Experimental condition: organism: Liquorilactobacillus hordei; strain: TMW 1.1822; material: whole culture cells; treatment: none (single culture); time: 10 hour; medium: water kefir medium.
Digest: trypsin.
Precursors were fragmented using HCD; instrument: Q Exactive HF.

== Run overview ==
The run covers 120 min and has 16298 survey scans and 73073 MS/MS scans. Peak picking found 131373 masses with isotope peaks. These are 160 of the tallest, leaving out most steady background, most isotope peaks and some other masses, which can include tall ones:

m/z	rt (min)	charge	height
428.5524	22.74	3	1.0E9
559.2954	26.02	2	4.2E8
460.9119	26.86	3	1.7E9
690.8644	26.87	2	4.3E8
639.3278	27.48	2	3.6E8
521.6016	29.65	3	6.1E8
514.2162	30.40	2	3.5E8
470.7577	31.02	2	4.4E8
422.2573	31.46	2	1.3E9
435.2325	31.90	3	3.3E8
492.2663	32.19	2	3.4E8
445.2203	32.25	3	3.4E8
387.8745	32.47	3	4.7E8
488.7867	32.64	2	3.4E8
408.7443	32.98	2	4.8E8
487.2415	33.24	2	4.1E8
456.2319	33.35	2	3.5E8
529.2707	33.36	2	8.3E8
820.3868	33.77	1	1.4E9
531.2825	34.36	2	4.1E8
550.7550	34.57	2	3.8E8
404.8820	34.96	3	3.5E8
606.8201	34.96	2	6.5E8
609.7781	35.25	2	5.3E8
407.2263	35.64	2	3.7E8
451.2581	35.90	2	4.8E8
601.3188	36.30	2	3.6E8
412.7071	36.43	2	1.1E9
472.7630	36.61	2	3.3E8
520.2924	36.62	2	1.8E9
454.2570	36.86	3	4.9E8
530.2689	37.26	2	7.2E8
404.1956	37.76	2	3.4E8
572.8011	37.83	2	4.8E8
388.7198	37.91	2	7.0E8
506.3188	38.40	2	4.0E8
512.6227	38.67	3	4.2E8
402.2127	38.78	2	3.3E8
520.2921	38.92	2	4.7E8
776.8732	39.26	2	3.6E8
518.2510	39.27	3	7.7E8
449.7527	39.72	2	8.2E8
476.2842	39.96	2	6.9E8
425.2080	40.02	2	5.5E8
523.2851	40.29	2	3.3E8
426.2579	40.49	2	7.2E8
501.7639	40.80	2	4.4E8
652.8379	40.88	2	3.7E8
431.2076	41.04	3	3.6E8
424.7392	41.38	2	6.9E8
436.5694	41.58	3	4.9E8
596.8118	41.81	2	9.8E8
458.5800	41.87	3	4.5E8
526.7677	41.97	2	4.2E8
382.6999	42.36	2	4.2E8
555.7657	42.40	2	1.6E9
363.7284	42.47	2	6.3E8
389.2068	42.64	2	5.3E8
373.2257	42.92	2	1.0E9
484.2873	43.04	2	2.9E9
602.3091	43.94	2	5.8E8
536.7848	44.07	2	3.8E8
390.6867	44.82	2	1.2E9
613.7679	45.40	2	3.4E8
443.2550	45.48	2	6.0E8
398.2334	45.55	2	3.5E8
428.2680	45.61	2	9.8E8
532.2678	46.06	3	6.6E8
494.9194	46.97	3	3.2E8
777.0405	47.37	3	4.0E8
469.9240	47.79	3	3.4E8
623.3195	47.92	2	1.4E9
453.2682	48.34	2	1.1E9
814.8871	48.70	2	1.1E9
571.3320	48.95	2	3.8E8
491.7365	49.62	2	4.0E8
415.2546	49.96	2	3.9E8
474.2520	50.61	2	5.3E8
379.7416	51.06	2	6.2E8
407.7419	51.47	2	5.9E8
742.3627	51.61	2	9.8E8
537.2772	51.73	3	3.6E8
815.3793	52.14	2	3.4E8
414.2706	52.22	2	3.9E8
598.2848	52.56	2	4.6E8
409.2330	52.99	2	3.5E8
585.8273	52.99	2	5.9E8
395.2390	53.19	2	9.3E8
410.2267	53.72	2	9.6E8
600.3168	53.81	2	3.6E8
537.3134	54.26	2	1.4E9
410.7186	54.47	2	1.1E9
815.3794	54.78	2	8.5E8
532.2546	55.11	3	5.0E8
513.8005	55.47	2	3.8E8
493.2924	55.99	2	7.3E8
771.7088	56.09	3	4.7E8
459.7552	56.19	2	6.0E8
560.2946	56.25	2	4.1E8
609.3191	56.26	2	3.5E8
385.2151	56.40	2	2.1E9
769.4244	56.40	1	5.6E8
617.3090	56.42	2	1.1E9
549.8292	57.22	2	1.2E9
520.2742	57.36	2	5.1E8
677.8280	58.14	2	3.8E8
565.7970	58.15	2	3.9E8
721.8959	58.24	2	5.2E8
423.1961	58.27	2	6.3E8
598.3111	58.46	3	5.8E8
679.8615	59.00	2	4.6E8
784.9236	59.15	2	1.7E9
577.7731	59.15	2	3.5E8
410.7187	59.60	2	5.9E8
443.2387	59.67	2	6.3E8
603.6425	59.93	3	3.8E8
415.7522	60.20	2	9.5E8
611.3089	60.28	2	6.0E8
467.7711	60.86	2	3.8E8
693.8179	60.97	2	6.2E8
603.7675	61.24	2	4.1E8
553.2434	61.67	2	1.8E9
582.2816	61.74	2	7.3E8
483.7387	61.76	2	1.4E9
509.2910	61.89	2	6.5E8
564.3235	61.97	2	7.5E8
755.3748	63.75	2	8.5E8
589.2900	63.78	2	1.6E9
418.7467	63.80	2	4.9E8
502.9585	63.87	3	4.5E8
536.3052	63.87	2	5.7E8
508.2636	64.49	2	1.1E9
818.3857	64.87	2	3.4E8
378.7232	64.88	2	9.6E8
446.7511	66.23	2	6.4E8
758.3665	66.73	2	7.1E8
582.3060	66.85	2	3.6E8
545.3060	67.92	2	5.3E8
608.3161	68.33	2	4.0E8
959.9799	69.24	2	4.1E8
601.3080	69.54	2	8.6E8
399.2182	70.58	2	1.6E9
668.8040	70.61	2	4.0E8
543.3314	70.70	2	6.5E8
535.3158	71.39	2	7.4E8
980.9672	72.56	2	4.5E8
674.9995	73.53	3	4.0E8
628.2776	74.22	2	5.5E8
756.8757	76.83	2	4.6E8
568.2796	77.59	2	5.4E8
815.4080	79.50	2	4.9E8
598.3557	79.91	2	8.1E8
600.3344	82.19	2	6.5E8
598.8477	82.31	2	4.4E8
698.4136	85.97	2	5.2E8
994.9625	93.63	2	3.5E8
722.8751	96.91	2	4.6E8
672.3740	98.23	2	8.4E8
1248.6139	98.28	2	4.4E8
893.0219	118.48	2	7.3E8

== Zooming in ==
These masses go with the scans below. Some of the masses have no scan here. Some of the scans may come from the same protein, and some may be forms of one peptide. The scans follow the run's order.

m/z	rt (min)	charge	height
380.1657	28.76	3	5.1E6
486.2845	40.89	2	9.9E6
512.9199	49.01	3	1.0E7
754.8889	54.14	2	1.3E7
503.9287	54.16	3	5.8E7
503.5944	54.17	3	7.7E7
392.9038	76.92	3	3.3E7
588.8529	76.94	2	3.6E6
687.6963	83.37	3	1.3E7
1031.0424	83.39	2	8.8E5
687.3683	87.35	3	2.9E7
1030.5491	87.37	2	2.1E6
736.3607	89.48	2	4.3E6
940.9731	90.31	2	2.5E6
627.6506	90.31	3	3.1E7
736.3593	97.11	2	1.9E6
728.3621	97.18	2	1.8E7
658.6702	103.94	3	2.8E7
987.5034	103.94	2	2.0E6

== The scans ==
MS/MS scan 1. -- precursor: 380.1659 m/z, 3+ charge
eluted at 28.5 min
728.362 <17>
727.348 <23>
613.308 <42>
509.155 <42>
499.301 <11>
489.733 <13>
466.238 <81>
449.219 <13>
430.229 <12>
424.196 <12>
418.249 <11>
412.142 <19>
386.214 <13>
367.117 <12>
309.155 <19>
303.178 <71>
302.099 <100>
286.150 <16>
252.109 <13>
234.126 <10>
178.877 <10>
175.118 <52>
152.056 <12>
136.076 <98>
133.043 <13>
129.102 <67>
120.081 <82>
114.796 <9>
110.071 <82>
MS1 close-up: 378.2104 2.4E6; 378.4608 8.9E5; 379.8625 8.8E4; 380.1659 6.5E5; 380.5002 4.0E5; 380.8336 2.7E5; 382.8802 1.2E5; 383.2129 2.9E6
Top hit: C[+57.0215]GGHNFYQR, very strong, 99%
Labelled peaks:
mz,ion
110.071,H immonium
120.081,F immonium
133.043,a1
136.076,Y immonium
175.118,y1
252.109,internal HN
286.150,y2-NH3
303.178,y2
412.142,b4
424.196,y6-NH3 2+
449.219,y3-NH3
466.238,y3
489.733,y8 2+
509.155,b5-NH3
613.308,y4
727.348,y5

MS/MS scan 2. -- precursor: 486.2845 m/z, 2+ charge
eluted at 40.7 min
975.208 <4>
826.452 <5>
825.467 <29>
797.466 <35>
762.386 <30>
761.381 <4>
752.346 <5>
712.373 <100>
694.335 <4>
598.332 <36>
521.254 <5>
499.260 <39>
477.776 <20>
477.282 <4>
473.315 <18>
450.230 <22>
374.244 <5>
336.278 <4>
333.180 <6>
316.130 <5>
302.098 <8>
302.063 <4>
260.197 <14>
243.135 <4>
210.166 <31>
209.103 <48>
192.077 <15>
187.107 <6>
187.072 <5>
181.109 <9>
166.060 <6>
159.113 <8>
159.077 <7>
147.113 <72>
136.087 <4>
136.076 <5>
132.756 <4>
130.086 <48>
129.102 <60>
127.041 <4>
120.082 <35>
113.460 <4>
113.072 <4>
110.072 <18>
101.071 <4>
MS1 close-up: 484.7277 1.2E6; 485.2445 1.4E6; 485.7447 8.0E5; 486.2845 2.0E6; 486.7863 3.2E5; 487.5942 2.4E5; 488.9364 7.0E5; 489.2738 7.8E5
Top hit: NRLDVNIK, moderate, 70%
Labelled peaks:
mz,ion
129.102,y1-H2O
130.086,y1-NH3
147.113,y1
260.197,y2
374.244,y3
473.315,y4
477.282,precursor-H2O 2+
477.776,precursor-NH3 2+
499.260,b4
598.332,b5
712.373,b6
797.466,a7
825.467,b7

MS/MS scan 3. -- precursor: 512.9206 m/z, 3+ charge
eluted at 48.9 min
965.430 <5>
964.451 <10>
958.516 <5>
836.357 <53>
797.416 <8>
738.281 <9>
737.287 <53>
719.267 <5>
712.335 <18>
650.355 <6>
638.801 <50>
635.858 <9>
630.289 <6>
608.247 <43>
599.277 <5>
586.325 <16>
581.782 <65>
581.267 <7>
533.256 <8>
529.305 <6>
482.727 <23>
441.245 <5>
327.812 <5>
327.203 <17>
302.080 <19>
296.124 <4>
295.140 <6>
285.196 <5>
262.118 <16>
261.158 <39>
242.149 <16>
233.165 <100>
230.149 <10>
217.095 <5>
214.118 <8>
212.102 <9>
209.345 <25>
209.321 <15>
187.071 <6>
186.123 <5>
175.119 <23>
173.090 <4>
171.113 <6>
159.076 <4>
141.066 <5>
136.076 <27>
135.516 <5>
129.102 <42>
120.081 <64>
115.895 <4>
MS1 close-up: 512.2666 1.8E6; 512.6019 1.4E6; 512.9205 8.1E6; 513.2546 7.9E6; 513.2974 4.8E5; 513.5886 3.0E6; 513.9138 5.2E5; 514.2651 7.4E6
Top hit: IFNPTKVEGTC[+57.0215]DR, very strong, 99%
Labelled peaks:
mz,ion
120.081,F immonium
141.066,internal GT-H2O
159.076,internal GT
175.119,y1
187.071,internal EG
212.102,internal NP
230.149,internal TK
233.165,a2
261.158,b2
262.118,internal FN
327.203,internal PTK
441.245,internal NPTK
482.727,y8 2+
533.256,y9 2+
581.782,y10 2+
608.247,y5
630.289,y11-NH3 2+
638.801,y11 2+
712.335,y12 2+
737.287,y6
836.357,y7
964.451,y8

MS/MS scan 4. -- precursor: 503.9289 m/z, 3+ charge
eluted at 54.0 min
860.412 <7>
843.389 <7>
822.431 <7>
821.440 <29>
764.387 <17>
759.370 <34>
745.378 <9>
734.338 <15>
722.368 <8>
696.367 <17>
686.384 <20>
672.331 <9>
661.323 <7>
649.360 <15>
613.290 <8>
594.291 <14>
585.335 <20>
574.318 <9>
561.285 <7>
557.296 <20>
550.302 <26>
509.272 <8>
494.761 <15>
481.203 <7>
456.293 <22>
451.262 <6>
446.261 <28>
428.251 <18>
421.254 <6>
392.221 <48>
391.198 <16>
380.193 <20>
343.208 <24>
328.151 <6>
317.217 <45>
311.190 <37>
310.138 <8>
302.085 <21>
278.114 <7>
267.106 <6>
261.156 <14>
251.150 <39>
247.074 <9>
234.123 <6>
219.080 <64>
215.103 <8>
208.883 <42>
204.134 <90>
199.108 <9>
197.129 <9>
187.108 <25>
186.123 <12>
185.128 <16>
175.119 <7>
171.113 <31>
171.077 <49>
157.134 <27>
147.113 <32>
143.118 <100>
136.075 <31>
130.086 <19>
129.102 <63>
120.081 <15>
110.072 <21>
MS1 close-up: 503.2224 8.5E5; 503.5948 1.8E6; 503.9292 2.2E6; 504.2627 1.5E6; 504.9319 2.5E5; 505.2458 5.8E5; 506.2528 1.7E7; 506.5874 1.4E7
Top hit: GLLHEVDGNQEIGK with an M+1 precursor, very strong, 99%
Labelled peaks:
mz,ion
110.072,H immonium
129.102,y1-H2O
130.086,y1-NH3
143.118,a2
147.113,y1
171.113,b2
186.123,y2-H2O
187.108,y2-NH3
204.134,y2
317.217,y3
380.193,internal LHE
421.254,b4
428.251,y4-H2O
446.261,y4
481.203,internal HEVD
550.302,b5
557.296,y5-NH3
574.318,y5
613.290,y11 2+
649.360,b6
661.323,y12-NH3 2+
745.378,y7
764.387,b7
843.389,y8-NH3
860.412,y8

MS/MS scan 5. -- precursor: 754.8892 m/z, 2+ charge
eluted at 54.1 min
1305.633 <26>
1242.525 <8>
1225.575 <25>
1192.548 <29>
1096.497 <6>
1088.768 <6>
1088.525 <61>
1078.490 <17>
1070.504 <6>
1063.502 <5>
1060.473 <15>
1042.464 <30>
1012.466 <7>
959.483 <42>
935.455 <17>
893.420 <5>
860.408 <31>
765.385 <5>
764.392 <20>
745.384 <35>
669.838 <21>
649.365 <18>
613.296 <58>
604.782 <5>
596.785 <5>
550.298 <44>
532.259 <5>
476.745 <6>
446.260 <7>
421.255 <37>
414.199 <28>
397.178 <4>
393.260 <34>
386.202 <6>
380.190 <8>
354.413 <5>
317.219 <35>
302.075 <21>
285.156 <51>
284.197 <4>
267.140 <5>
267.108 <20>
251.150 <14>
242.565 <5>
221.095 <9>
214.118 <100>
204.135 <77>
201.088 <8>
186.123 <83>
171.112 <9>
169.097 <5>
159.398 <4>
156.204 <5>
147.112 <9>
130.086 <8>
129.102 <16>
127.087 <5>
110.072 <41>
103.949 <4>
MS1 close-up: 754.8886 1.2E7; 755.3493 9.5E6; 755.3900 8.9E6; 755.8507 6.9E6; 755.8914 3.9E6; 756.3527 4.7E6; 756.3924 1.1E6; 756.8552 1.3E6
Top hit: GLLHEVDGNQEIGK, very strong, 99%
Labelled peaks:
mz,ion
110.072,H immonium
129.102,y1-H2O
130.086,y1-NH3
147.112,y1
171.112,b2
186.123,y2-H2O
204.135,y2
251.150,internal LH
267.108,internal HE
284.197,b3
317.219,y3
380.190,internal LHE
393.260,a4
421.255,b4
446.260,y4
532.259,b10 2+
550.298,b5
596.785,b11 2+
604.782,y11-NH3 2+
613.296,y11 2+
649.365,b6
669.838,y12 2+
745.384,y7
764.392,b7
860.408,y8
935.455,b9
959.483,y9
1063.502,b10
1070.504,y10-H2O
1088.525,y10
1192.548,b11
1225.575,y11
1305.633,b12

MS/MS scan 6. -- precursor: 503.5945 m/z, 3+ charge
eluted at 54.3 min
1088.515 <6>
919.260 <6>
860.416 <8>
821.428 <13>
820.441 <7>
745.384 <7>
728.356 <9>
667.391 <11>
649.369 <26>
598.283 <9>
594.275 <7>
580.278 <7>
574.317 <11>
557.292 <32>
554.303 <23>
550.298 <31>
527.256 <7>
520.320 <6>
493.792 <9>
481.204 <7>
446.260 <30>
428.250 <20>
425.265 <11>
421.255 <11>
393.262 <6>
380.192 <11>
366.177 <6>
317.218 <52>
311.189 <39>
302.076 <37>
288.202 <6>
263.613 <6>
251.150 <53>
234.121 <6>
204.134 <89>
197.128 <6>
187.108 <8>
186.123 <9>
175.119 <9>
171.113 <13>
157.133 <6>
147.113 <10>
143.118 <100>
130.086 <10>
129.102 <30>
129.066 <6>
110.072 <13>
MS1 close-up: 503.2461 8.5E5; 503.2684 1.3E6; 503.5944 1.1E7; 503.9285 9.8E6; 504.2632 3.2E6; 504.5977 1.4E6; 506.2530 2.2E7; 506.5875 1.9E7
Same neutral mass as scan 5, at another charge and at about the same time. Recurring here: that scan's b6, y1, y2, y3, y4, y7, y8 and y10.
Top hit: GLLHEVDGNQEIGK, very strong, 99%
Labelled peaks:
mz,ion
110.072,H immonium
129.102,y1-H2O
130.086,y1-NH3
143.118,a2
147.113,y1
171.113,b2
186.123,y2-H2O
187.108,y2-NH3
204.134,y2
251.150,internal LH
317.218,y3
366.177,internal HEV
380.192,internal LHE
393.262,a4
421.255,b4
428.250,y4-H2O
446.260,y4
481.204,internal HEVD
550.298,b5
557.292,y5-NH3
574.317,y5
649.369,b6
728.356,y7-NH3
745.384,y7
860.416,y8
1088.515,y10

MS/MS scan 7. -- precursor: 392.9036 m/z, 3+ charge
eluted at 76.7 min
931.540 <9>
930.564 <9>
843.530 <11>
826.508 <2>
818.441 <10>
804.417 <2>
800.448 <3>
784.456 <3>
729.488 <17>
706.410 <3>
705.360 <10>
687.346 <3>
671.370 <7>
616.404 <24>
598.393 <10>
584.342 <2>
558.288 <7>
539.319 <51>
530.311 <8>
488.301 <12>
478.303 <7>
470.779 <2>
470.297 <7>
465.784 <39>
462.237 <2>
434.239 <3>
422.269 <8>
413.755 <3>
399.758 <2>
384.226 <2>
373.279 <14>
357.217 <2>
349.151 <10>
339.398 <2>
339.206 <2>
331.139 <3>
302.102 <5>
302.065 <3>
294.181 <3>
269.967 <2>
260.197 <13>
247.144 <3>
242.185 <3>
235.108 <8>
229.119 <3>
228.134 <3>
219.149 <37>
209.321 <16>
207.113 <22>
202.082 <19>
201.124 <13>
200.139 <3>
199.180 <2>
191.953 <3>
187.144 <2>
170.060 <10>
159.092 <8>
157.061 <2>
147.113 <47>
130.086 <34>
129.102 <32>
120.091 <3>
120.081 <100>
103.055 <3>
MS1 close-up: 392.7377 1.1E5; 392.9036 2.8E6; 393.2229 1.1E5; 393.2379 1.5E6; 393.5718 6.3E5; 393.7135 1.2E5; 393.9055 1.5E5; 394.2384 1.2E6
Top hit: VFSNIKDILK, very strong, 99%
Labelled peaks:
mz,ion
120.081,F immonium
129.102,y1-H2O
130.086,y1-NH3
147.113,y1
187.144,y3 2+
200.139,internal NI-CO
201.124,internal DI-CO
202.082,internal SN
207.113,internal FS-CO
219.149,a2
228.134,internal NI
229.119,internal DI
235.108,internal FS
242.185,y2-H2O
247.144,b2
260.197,y2
331.139,internal FSN-H2O
349.151,internal FSN
373.279,y3
413.755,y7-NH3 2+
422.269,y7 2+
462.237,internal FSNI
465.784,y8 2+
470.297,y4-H2O
530.311,y9-H2O 2+
539.319,y9 2+
598.393,y5-H2O
616.404,y5
729.488,y6
826.508,y7-NH3
843.530,y7
930.564,y8

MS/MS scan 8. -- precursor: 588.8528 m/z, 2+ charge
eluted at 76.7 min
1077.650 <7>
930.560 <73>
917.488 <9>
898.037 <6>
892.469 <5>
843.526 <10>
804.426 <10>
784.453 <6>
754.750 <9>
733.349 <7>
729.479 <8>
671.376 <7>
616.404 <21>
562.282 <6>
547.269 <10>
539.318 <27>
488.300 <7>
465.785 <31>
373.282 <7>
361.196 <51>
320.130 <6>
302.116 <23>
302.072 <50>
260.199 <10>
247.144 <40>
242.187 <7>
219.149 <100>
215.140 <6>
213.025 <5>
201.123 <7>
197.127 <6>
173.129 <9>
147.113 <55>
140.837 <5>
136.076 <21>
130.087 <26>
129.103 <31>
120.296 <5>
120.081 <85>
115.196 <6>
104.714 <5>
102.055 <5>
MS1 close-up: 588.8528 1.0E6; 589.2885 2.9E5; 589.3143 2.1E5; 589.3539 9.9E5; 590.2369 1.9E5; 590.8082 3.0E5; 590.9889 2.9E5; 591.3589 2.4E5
Same neutral mass as scan 7, in a different charge state and at about the same time. Recurring here: that scan's y2, y3, y5, y6, y7, y8, y8 2+ and y9 2+.
Top hit: VFSNIKDILK, very strong, 99%
Labelled peaks:
mz,ion
120.081,F immonium
129.103,y1-H2O
130.087,y1-NH3
147.113,y1
219.149,a2
242.187,y2-H2O
247.144,b2
260.199,y2
373.282,y3
465.785,y8 2+
488.300,y4
539.318,y9 2+
616.404,y5
671.376,b6-H2O
729.479,y6
804.426,b7
843.526,y7
930.560,y8

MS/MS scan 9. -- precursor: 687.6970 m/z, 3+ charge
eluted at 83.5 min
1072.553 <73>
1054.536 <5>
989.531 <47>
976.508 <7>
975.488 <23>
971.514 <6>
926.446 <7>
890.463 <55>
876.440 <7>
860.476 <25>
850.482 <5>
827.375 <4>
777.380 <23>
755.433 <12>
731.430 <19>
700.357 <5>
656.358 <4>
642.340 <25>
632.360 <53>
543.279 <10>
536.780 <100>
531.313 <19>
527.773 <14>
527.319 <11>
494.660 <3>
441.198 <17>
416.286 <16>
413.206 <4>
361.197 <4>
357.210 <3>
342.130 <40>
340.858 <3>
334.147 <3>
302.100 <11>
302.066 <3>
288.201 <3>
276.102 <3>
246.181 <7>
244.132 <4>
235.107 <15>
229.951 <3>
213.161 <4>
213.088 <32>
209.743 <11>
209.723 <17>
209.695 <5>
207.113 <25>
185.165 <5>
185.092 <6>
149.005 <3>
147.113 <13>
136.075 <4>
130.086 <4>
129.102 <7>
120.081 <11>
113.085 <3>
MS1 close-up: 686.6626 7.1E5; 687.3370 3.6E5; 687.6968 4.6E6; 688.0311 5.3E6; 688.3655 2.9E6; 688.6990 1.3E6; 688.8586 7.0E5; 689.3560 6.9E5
Top hit: SFIDKGELVPDEVTN[+0.9840]GIVK, very strong, 99%
Labelled peaks:
mz,ion
120.081,F immonium
129.102,y1-H2O
130.086,y1-NH3
147.113,y1
185.092,internal PD-CO
185.165,internal LV-CO
207.113,a2
213.088,internal PD
213.161,internal LV
235.107,b2
246.181,y2
342.130,internal PDE
357.210,y7-H2O 2+
416.286,y4
441.198,internal VPDE
527.773,y10-H2O 2+
531.313,y5
536.780,y10 2+
632.360,y6
731.430,y7
777.380,b7
860.476,y8
890.463,b8
971.514,b9-H2O
989.531,b9
1054.536,y10-H2O
1072.553,y10

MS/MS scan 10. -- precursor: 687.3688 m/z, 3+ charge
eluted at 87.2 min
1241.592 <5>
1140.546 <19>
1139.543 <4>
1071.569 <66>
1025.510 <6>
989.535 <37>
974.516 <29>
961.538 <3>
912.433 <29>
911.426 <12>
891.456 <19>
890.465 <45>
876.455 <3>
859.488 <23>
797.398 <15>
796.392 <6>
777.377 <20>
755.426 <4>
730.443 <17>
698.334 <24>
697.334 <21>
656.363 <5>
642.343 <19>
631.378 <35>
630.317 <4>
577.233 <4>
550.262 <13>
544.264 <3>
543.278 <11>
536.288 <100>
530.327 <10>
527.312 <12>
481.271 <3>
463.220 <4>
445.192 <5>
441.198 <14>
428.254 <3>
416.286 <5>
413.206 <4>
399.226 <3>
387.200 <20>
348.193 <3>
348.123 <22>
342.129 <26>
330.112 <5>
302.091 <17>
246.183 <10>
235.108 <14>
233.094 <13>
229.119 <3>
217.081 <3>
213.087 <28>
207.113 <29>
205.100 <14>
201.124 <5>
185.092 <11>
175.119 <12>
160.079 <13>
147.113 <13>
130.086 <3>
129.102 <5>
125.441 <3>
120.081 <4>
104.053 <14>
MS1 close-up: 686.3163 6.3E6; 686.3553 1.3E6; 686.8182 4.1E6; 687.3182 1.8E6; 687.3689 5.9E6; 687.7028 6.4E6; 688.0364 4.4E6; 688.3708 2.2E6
Relative to scan 9, the neutral mass is about 0.98 Da lighter. Recurring here: scan 9's b2, b7, b8, b9, y1, y2 and y4. Shifted by that mass: scan 9's y5 to 530.327, y6 to 631.378, y7 to 730.443, y8 to 859.488, y10 to 1071.569.
Top hit: SFIDKGELVPDEVTNGIVK, very strong, 99%
Labelled peaks:
mz,ion
120.081,F immonium
129.102,y1-H2O
130.086,y1-NH3
147.113,y1
185.092,internal PD-CO
201.124,internal VT
207.113,a2
213.087,internal PD
229.119,internal ID
235.108,b2
246.183,y2
342.129,internal PDE
348.193,b3
399.226,internal GELV
416.286,y4
441.198,internal VPDE
445.192,internal DEVT
463.220,b4
530.327,y5
536.288,y10 2+
630.317,b6-H2O
631.378,y6
730.443,y7
777.377,b7
859.488,y8
890.465,b8
961.538,a9
974.516,y9
989.535,b9
1071.569,y10
Apparently also in the isolation window: MTDLDVFYPDR, 2+, precursor 686.32. Ions: y1 175.119, b2 233.094, b3 348.123, y3 387.200, y4 550.262, y5 697.334, y7 911.426, y9 1139.543

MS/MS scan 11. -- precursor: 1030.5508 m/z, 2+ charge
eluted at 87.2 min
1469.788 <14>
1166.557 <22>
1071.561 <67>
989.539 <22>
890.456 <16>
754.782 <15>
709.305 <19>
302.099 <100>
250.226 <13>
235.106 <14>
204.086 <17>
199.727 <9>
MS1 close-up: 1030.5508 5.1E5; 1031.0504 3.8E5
The same neutral mass as scan 10, at another charge and at about the same time. Shared peaks include scan 10's b2, b8 and y10.
Top hit: SFIDKGELVPDEVTNGIVK, weak, 60%
Labelled peaks:
mz,ion
235.106,b2
890.456,b8
1071.561,y10
1469.788,y14

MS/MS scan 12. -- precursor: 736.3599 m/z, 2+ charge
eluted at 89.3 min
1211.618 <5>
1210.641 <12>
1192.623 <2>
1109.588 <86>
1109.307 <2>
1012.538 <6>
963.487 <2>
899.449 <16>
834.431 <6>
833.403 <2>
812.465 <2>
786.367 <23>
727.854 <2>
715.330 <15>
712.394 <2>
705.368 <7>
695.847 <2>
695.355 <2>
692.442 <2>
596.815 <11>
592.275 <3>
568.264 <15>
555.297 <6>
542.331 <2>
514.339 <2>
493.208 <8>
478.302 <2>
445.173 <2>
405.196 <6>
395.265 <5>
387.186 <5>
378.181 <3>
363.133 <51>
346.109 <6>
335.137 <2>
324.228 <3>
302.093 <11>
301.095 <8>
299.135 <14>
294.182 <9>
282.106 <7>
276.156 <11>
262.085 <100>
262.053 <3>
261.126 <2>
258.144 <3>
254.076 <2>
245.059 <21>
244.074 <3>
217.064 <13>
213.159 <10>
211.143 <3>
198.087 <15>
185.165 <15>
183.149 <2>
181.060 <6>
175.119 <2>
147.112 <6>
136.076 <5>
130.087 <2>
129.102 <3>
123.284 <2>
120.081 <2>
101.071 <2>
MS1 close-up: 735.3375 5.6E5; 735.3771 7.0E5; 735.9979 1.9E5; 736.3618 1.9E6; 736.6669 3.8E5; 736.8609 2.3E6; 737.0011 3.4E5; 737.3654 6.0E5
Top hit: M[+15.9949]NTPLLAFYEEK, very strong, 99%
Labelled peaks:
mz,ion
120.081,F immonium
129.102,y1-H2O
130.087,y1-NH3
136.076,Y immonium
147.112,y1
183.149,internal PL-CO
198.087,b2-CH4SO
211.143,internal PL
244.074,b2-H2O
245.059,b2-NH3
258.144,y2-H2O
262.085,b2
276.156,y2
299.135,b3-CH4SO
324.228,internal PLL
335.137,a3
346.109,b3-NH3
363.133,b3
387.186,y3-H2O
395.265,internal PLLA
405.196,y3
542.331,internal PLLAF
555.297,y9 2+
568.264,y4
596.815,y10-H2O 2+
715.330,y5
727.854,precursor-NH3 2+
786.367,y6
899.449,y7
1012.538,y8
1109.588,y9
1192.623,y10-H2O
1210.641,y10

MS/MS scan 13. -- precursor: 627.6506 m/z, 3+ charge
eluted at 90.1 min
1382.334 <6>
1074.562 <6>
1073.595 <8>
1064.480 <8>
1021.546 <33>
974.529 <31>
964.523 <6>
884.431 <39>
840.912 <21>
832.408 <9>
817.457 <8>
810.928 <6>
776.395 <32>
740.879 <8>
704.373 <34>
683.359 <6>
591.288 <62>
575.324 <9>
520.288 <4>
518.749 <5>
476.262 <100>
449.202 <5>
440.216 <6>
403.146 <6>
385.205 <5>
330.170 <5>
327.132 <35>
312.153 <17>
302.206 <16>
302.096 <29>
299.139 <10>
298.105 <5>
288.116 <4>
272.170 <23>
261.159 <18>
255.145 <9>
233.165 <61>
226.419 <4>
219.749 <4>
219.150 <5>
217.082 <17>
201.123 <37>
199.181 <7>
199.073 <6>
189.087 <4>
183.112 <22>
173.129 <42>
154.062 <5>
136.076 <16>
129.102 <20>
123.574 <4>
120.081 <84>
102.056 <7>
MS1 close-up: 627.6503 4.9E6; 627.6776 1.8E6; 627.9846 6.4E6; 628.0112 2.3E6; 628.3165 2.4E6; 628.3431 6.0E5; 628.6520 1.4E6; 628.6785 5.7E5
Top hit: LSEADTDKGFLLDGFPR, very strong, 99%
Labelled peaks:
mz,ion
102.056,E immonium
120.081,F immonium
173.129,a2
183.112,b2-H2O
189.087,internal SE-CO
199.073,internal SE-H2O
201.123,b2
217.082,internal SE
233.165,internal FL-CO
255.145,y2-NH3
261.159,internal FL
272.170,y2
288.116,internal SEA
312.153,b3-H2O
330.170,b3
403.146,internal SEAD
476.262,y4
575.324,y10 2+
591.288,y5
683.359,y12 2+
704.373,y6
740.879,y13 2+
776.395,y14 2+
817.457,y7
832.408,y15-NH3 2+
840.912,y15 2+
884.431,y16 2+
964.523,y8
1021.546,y9
1064.480,b10

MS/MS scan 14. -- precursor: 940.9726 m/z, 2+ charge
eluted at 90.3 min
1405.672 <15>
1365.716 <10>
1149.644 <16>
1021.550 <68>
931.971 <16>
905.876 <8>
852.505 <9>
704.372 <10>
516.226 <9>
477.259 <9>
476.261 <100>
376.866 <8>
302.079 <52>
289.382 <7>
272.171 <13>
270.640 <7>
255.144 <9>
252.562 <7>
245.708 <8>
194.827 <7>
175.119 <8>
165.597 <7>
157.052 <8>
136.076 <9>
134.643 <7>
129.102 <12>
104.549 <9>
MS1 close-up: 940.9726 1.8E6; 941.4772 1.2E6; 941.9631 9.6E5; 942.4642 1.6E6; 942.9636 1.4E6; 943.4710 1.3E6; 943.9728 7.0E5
Same neutral mass as scan 13, at another charge and at about the same time. The peaks in common include scan 13's y2, y4, y6 and y9.
Top hit: LSEADTDKGFLLDGFPR, strong, 90%
Labelled peaks:
mz,ion
175.119,y1
255.144,y2-NH3
272.171,y2
476.261,y4
516.226,b5
704.372,y6
931.971,precursor-H2O 2+
1021.550,y9
1149.644,y10
1365.716,y12
1405.672,b13

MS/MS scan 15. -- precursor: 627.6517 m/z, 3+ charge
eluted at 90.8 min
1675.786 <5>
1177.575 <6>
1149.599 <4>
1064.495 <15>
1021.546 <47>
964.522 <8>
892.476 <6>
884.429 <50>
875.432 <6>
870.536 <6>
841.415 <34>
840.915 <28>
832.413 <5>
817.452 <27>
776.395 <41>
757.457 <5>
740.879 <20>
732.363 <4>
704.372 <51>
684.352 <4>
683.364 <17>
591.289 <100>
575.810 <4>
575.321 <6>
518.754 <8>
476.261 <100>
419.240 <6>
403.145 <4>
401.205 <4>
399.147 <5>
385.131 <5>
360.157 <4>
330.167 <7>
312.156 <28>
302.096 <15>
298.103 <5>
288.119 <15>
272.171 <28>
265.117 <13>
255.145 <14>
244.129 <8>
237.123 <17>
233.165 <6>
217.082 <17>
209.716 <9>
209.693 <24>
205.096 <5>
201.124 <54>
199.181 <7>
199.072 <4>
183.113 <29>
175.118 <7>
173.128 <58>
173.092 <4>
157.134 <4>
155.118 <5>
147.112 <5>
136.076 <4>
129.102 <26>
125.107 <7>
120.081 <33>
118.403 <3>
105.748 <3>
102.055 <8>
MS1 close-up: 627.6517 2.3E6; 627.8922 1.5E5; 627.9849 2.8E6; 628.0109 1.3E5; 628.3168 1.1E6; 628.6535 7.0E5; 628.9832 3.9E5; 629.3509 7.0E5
Same neutral mass as scan 14, in a different charge state and at about the same time. Recurring here: scan 14's y1, y2, y4, y6 and y9.
Top hit: LSEADTDKGFLLDGFPR, very strong, 99%
Labelled peaks:
mz,ion
102.055,E immonium
120.081,F immonium
173.128,a2
175.118,y1
183.113,b2-H2O
199.072,internal SE-H2O
201.124,b2
205.096,internal GF
217.082,internal SE
244.129,internal DK
255.145,y2-NH3
272.171,y2
288.119,internal SEA
312.156,b3-H2O
330.167,b3
401.205,b4
403.145,internal SEAD
419.240,y3
476.261,y4
575.321,y10 2+
591.289,y5
683.364,y12 2+
704.372,y6
732.363,y13-NH3 2+
740.879,y13 2+
776.395,y14 2+
817.452,y7
840.915,y15 2+
841.415,y15 2+ isotope
875.432,y16-H2O 2+
884.429,y16 2+
964.522,y8
1021.546,y9
1064.495,b10
1177.575,b11

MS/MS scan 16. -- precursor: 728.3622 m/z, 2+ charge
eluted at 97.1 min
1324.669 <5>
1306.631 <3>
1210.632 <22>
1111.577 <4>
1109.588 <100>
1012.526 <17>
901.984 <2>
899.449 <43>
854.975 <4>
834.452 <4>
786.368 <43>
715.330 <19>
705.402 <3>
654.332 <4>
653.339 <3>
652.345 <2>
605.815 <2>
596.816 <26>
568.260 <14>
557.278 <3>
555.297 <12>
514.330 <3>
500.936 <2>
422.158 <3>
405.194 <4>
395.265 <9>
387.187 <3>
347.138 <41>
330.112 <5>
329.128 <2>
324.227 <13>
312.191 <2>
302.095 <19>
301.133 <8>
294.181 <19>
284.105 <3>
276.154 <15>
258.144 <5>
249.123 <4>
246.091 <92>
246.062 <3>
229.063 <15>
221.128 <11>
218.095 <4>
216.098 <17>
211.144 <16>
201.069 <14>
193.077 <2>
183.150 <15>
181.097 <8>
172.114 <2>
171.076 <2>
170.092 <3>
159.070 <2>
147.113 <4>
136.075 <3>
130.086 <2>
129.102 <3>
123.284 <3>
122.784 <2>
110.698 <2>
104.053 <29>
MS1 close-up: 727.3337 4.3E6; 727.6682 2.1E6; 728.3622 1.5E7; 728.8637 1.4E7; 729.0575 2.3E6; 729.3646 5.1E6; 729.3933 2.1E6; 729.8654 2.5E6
Compared with scan 12, the neutral mass is about 16.00 Da lighter. Shared peaks include scan 12's y4, y5, y6, y7, y8, y9, y9 2+ and y10. Shifted by that mass: that scan's b2 to 246.091, b3 to 347.138.
Top hit: MNTPLLAFYEEK, very strong, 99%
Labelled peaks:
mz,ion
104.053,M immonium
129.102,y1-H2O
130.086,y1-NH3
136.075,Y immonium
147.113,y1
183.150,internal PL-CO
211.144,internal PL
216.098,internal NT
218.095,a2
229.063,b2-NH3
246.091,b2
258.144,y2-H2O
276.154,y2
294.181,internal TPL-H2O
312.191,internal TPL
324.227,internal PLL
329.128,b3-H2O
330.112,b3-NH3
347.138,b3
387.187,y3-H2O
395.265,internal PLLA
405.194,y3
422.158,internal YEE
555.297,y9 2+
557.278,b5
568.260,y4
596.816,y10-H2O 2+
605.815,y10 2+
652.345,b6-H2O
653.339,b6-NH3
654.332,y11-NH3 2+
715.330,y5
786.368,y6
899.449,y7
1012.526,y8
1109.588,y9
1210.632,y10
1324.669,y11

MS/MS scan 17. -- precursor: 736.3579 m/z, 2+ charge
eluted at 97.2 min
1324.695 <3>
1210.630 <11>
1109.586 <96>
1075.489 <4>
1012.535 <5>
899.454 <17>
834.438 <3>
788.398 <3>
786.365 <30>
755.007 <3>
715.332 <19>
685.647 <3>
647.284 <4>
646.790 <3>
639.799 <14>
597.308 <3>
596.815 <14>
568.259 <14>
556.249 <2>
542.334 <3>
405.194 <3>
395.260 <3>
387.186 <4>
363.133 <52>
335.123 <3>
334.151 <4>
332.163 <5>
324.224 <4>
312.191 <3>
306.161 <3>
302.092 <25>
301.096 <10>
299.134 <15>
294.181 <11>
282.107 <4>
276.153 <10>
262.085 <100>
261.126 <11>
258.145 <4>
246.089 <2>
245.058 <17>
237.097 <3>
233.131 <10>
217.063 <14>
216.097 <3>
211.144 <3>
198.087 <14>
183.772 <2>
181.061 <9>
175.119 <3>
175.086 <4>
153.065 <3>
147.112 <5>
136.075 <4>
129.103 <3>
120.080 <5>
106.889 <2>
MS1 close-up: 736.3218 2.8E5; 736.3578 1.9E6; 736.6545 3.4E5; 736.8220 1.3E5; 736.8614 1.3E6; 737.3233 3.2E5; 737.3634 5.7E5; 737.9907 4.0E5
Same precursor as scan 12, but 8 min later. Shared peaks include scan 12's y3, y4, y5, y6, y7, y8, y9 and y10.
Top hit: M[+15.9949]NTPLLAFYEEK, very strong, 99%
Labelled peaks:
mz,ion
120.080,F immonium
129.103,y1-H2O
136.075,Y immonium
147.112,y1
198.087,b2-CH4SO
211.144,internal PL
216.097,internal NT
245.058,b2-NH3
258.145,y2-H2O
262.085,b2
276.153,y2
294.181,internal TPL-H2O
299.134,b3-CH4SO
312.191,internal TPL
363.133,b3
387.186,y3-H2O
405.194,y3
542.334,internal PLLAF
556.249,b5-NH3
568.259,y4
596.815,y10-H2O 2+
597.308,y10-NH3 2+
715.332,y5
786.365,y6
899.454,y7
1012.535,y8
1109.586,y9
1210.630,y10
1324.695,y11

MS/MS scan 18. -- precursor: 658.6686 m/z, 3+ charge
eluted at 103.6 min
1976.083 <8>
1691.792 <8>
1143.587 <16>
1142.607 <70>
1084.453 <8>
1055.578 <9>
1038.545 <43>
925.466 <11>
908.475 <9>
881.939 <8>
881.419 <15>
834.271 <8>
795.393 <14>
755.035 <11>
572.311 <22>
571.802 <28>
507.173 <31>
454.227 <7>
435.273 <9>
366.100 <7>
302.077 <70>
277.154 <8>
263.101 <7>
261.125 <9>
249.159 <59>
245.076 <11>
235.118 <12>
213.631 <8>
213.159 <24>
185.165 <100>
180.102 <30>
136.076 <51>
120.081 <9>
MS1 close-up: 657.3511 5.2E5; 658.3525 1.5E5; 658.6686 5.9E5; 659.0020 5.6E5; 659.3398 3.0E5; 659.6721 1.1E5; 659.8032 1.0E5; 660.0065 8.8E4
Top hit: IVDEFDIPHISTGDIFR, strong, 90%
Labelled peaks:
mz,ion
120.081,F immonium
185.165,a2
213.159,b2
435.273,y3
507.173,internal DEFD
571.802,y10 2+
795.393,y7
881.419,y15 2+
908.475,y8
1142.607,y10

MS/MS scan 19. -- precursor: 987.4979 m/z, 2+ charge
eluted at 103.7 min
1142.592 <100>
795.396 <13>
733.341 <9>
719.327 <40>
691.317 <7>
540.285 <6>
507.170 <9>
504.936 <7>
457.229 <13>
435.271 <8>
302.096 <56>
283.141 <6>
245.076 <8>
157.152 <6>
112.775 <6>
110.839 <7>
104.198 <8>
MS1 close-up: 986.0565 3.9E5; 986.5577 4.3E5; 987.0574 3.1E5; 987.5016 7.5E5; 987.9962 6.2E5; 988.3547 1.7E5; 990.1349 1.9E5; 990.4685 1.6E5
Same neutral mass as scan 18, in a different charge state and at about the same time. Recurring here: scan 18's y3, y7 and y10.
Top hit: IVDEFDIPHISTGDIFR, strong, 90%
Labelled peaks:
mz,ion
245.076,internal DE
435.271,y3
457.229,b4
507.170,internal DEFD
719.327,b6
795.396,y7
1142.592,y10

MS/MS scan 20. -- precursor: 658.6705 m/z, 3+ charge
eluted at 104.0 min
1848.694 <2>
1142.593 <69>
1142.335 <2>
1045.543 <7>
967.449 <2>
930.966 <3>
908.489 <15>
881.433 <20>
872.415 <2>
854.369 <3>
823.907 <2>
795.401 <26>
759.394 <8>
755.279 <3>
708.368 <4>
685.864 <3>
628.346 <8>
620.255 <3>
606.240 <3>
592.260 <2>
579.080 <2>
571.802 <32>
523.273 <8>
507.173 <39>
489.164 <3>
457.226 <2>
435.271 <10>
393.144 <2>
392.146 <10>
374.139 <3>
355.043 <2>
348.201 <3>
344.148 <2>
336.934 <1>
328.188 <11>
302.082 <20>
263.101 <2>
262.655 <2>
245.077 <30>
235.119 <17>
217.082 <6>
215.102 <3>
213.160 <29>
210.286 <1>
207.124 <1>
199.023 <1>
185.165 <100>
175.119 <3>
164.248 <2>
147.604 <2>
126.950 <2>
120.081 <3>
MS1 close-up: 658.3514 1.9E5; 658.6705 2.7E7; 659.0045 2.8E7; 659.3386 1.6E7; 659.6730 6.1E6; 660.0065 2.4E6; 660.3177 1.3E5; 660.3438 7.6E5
Same precursor as scan 18 and at about the same time. The peaks in common include that scan's b2, y3, y7, y8, y10, y10 2+ and y15 2+.
Top hit: IVDEFDIPHISTGDIFR, very strong, 99%
Labelled peaks:
mz,ion
120.081,F immonium
175.119,y1
185.165,a2
207.124,internal PH-CO
213.160,b2
215.102,internal VD
217.082,internal DE-CO
235.119,internal PH
245.077,internal DE
263.101,internal FD
328.188,b3
344.148,internal VDE
348.201,internal IPH
392.146,internal DEF
435.271,y3
457.226,b4
507.173,internal DEFD
523.273,y9 2+
571.802,y10 2+
628.346,y11 2+
685.864,y12 2+
708.368,y6
759.394,y13 2+
795.401,y7
823.907,y14 2+
872.415,y15-H2O 2+
881.433,y15 2+
908.489,y8
930.966,y16 2+
1045.543,y9
1142.593,y10

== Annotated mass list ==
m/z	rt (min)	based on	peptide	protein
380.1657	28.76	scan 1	C[+57.0215]GGHNFYQR	adk
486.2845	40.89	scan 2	NRLDVNIK (uncertain)	adk, if the peptide is right
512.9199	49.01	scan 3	IFNPTKVEGTC[+57.0215]DR	adk
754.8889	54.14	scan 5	GLLHEVDGNQEIGK	adk
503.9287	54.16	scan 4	GLLHEVDGNQEIGK with an M+1 precursor	adk
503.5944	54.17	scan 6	GLLHEVDGNQEIGK	adk
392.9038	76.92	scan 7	VFSNIKDILK	adk
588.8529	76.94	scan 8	VFSNIKDILK	adk
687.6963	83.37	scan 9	SFIDKGELVPDEVTN[+0.9840]GIVK	adk
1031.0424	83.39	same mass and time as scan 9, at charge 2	SFIDKGELVPDEVTN[+0.9840]GIVK	adk
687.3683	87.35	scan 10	SFIDKGELVPDEVTNGIVK	adk
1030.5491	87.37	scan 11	SFIDKGELVPDEVTNGIVK (uncertain)	adk, if the peptide is right
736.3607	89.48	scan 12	M[+15.9949]NTPLLAFYEEK	adk
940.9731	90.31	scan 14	LSEADTDKGFLLDGFPR	adk
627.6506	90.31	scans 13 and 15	LSEADTDKGFLLDGFPR	adk
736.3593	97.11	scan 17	M[+15.9949]NTPLLAFYEEK	adk
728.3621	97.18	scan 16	MNTPLLAFYEEK	adk
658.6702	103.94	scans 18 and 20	IVDEFDIPHISTGDIFR	adk
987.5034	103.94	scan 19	IVDEFDIPHISTGDIFR	adk

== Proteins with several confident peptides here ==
- Scans 1, 3, 4, 5, 6, 7, 8, 9, 10, 12, 13, 14, 15, 16, 17, 18, 19 and 20: 8 peptides of Adenylate kinase (adk, A0A3Q8CTP6, Liquorilactobacillus hordei). These scans cover residues 20-36, 51-69, 72-88, 140-161 and 179-214 of its 217 residues. Scans 2 and 11 may belong here too.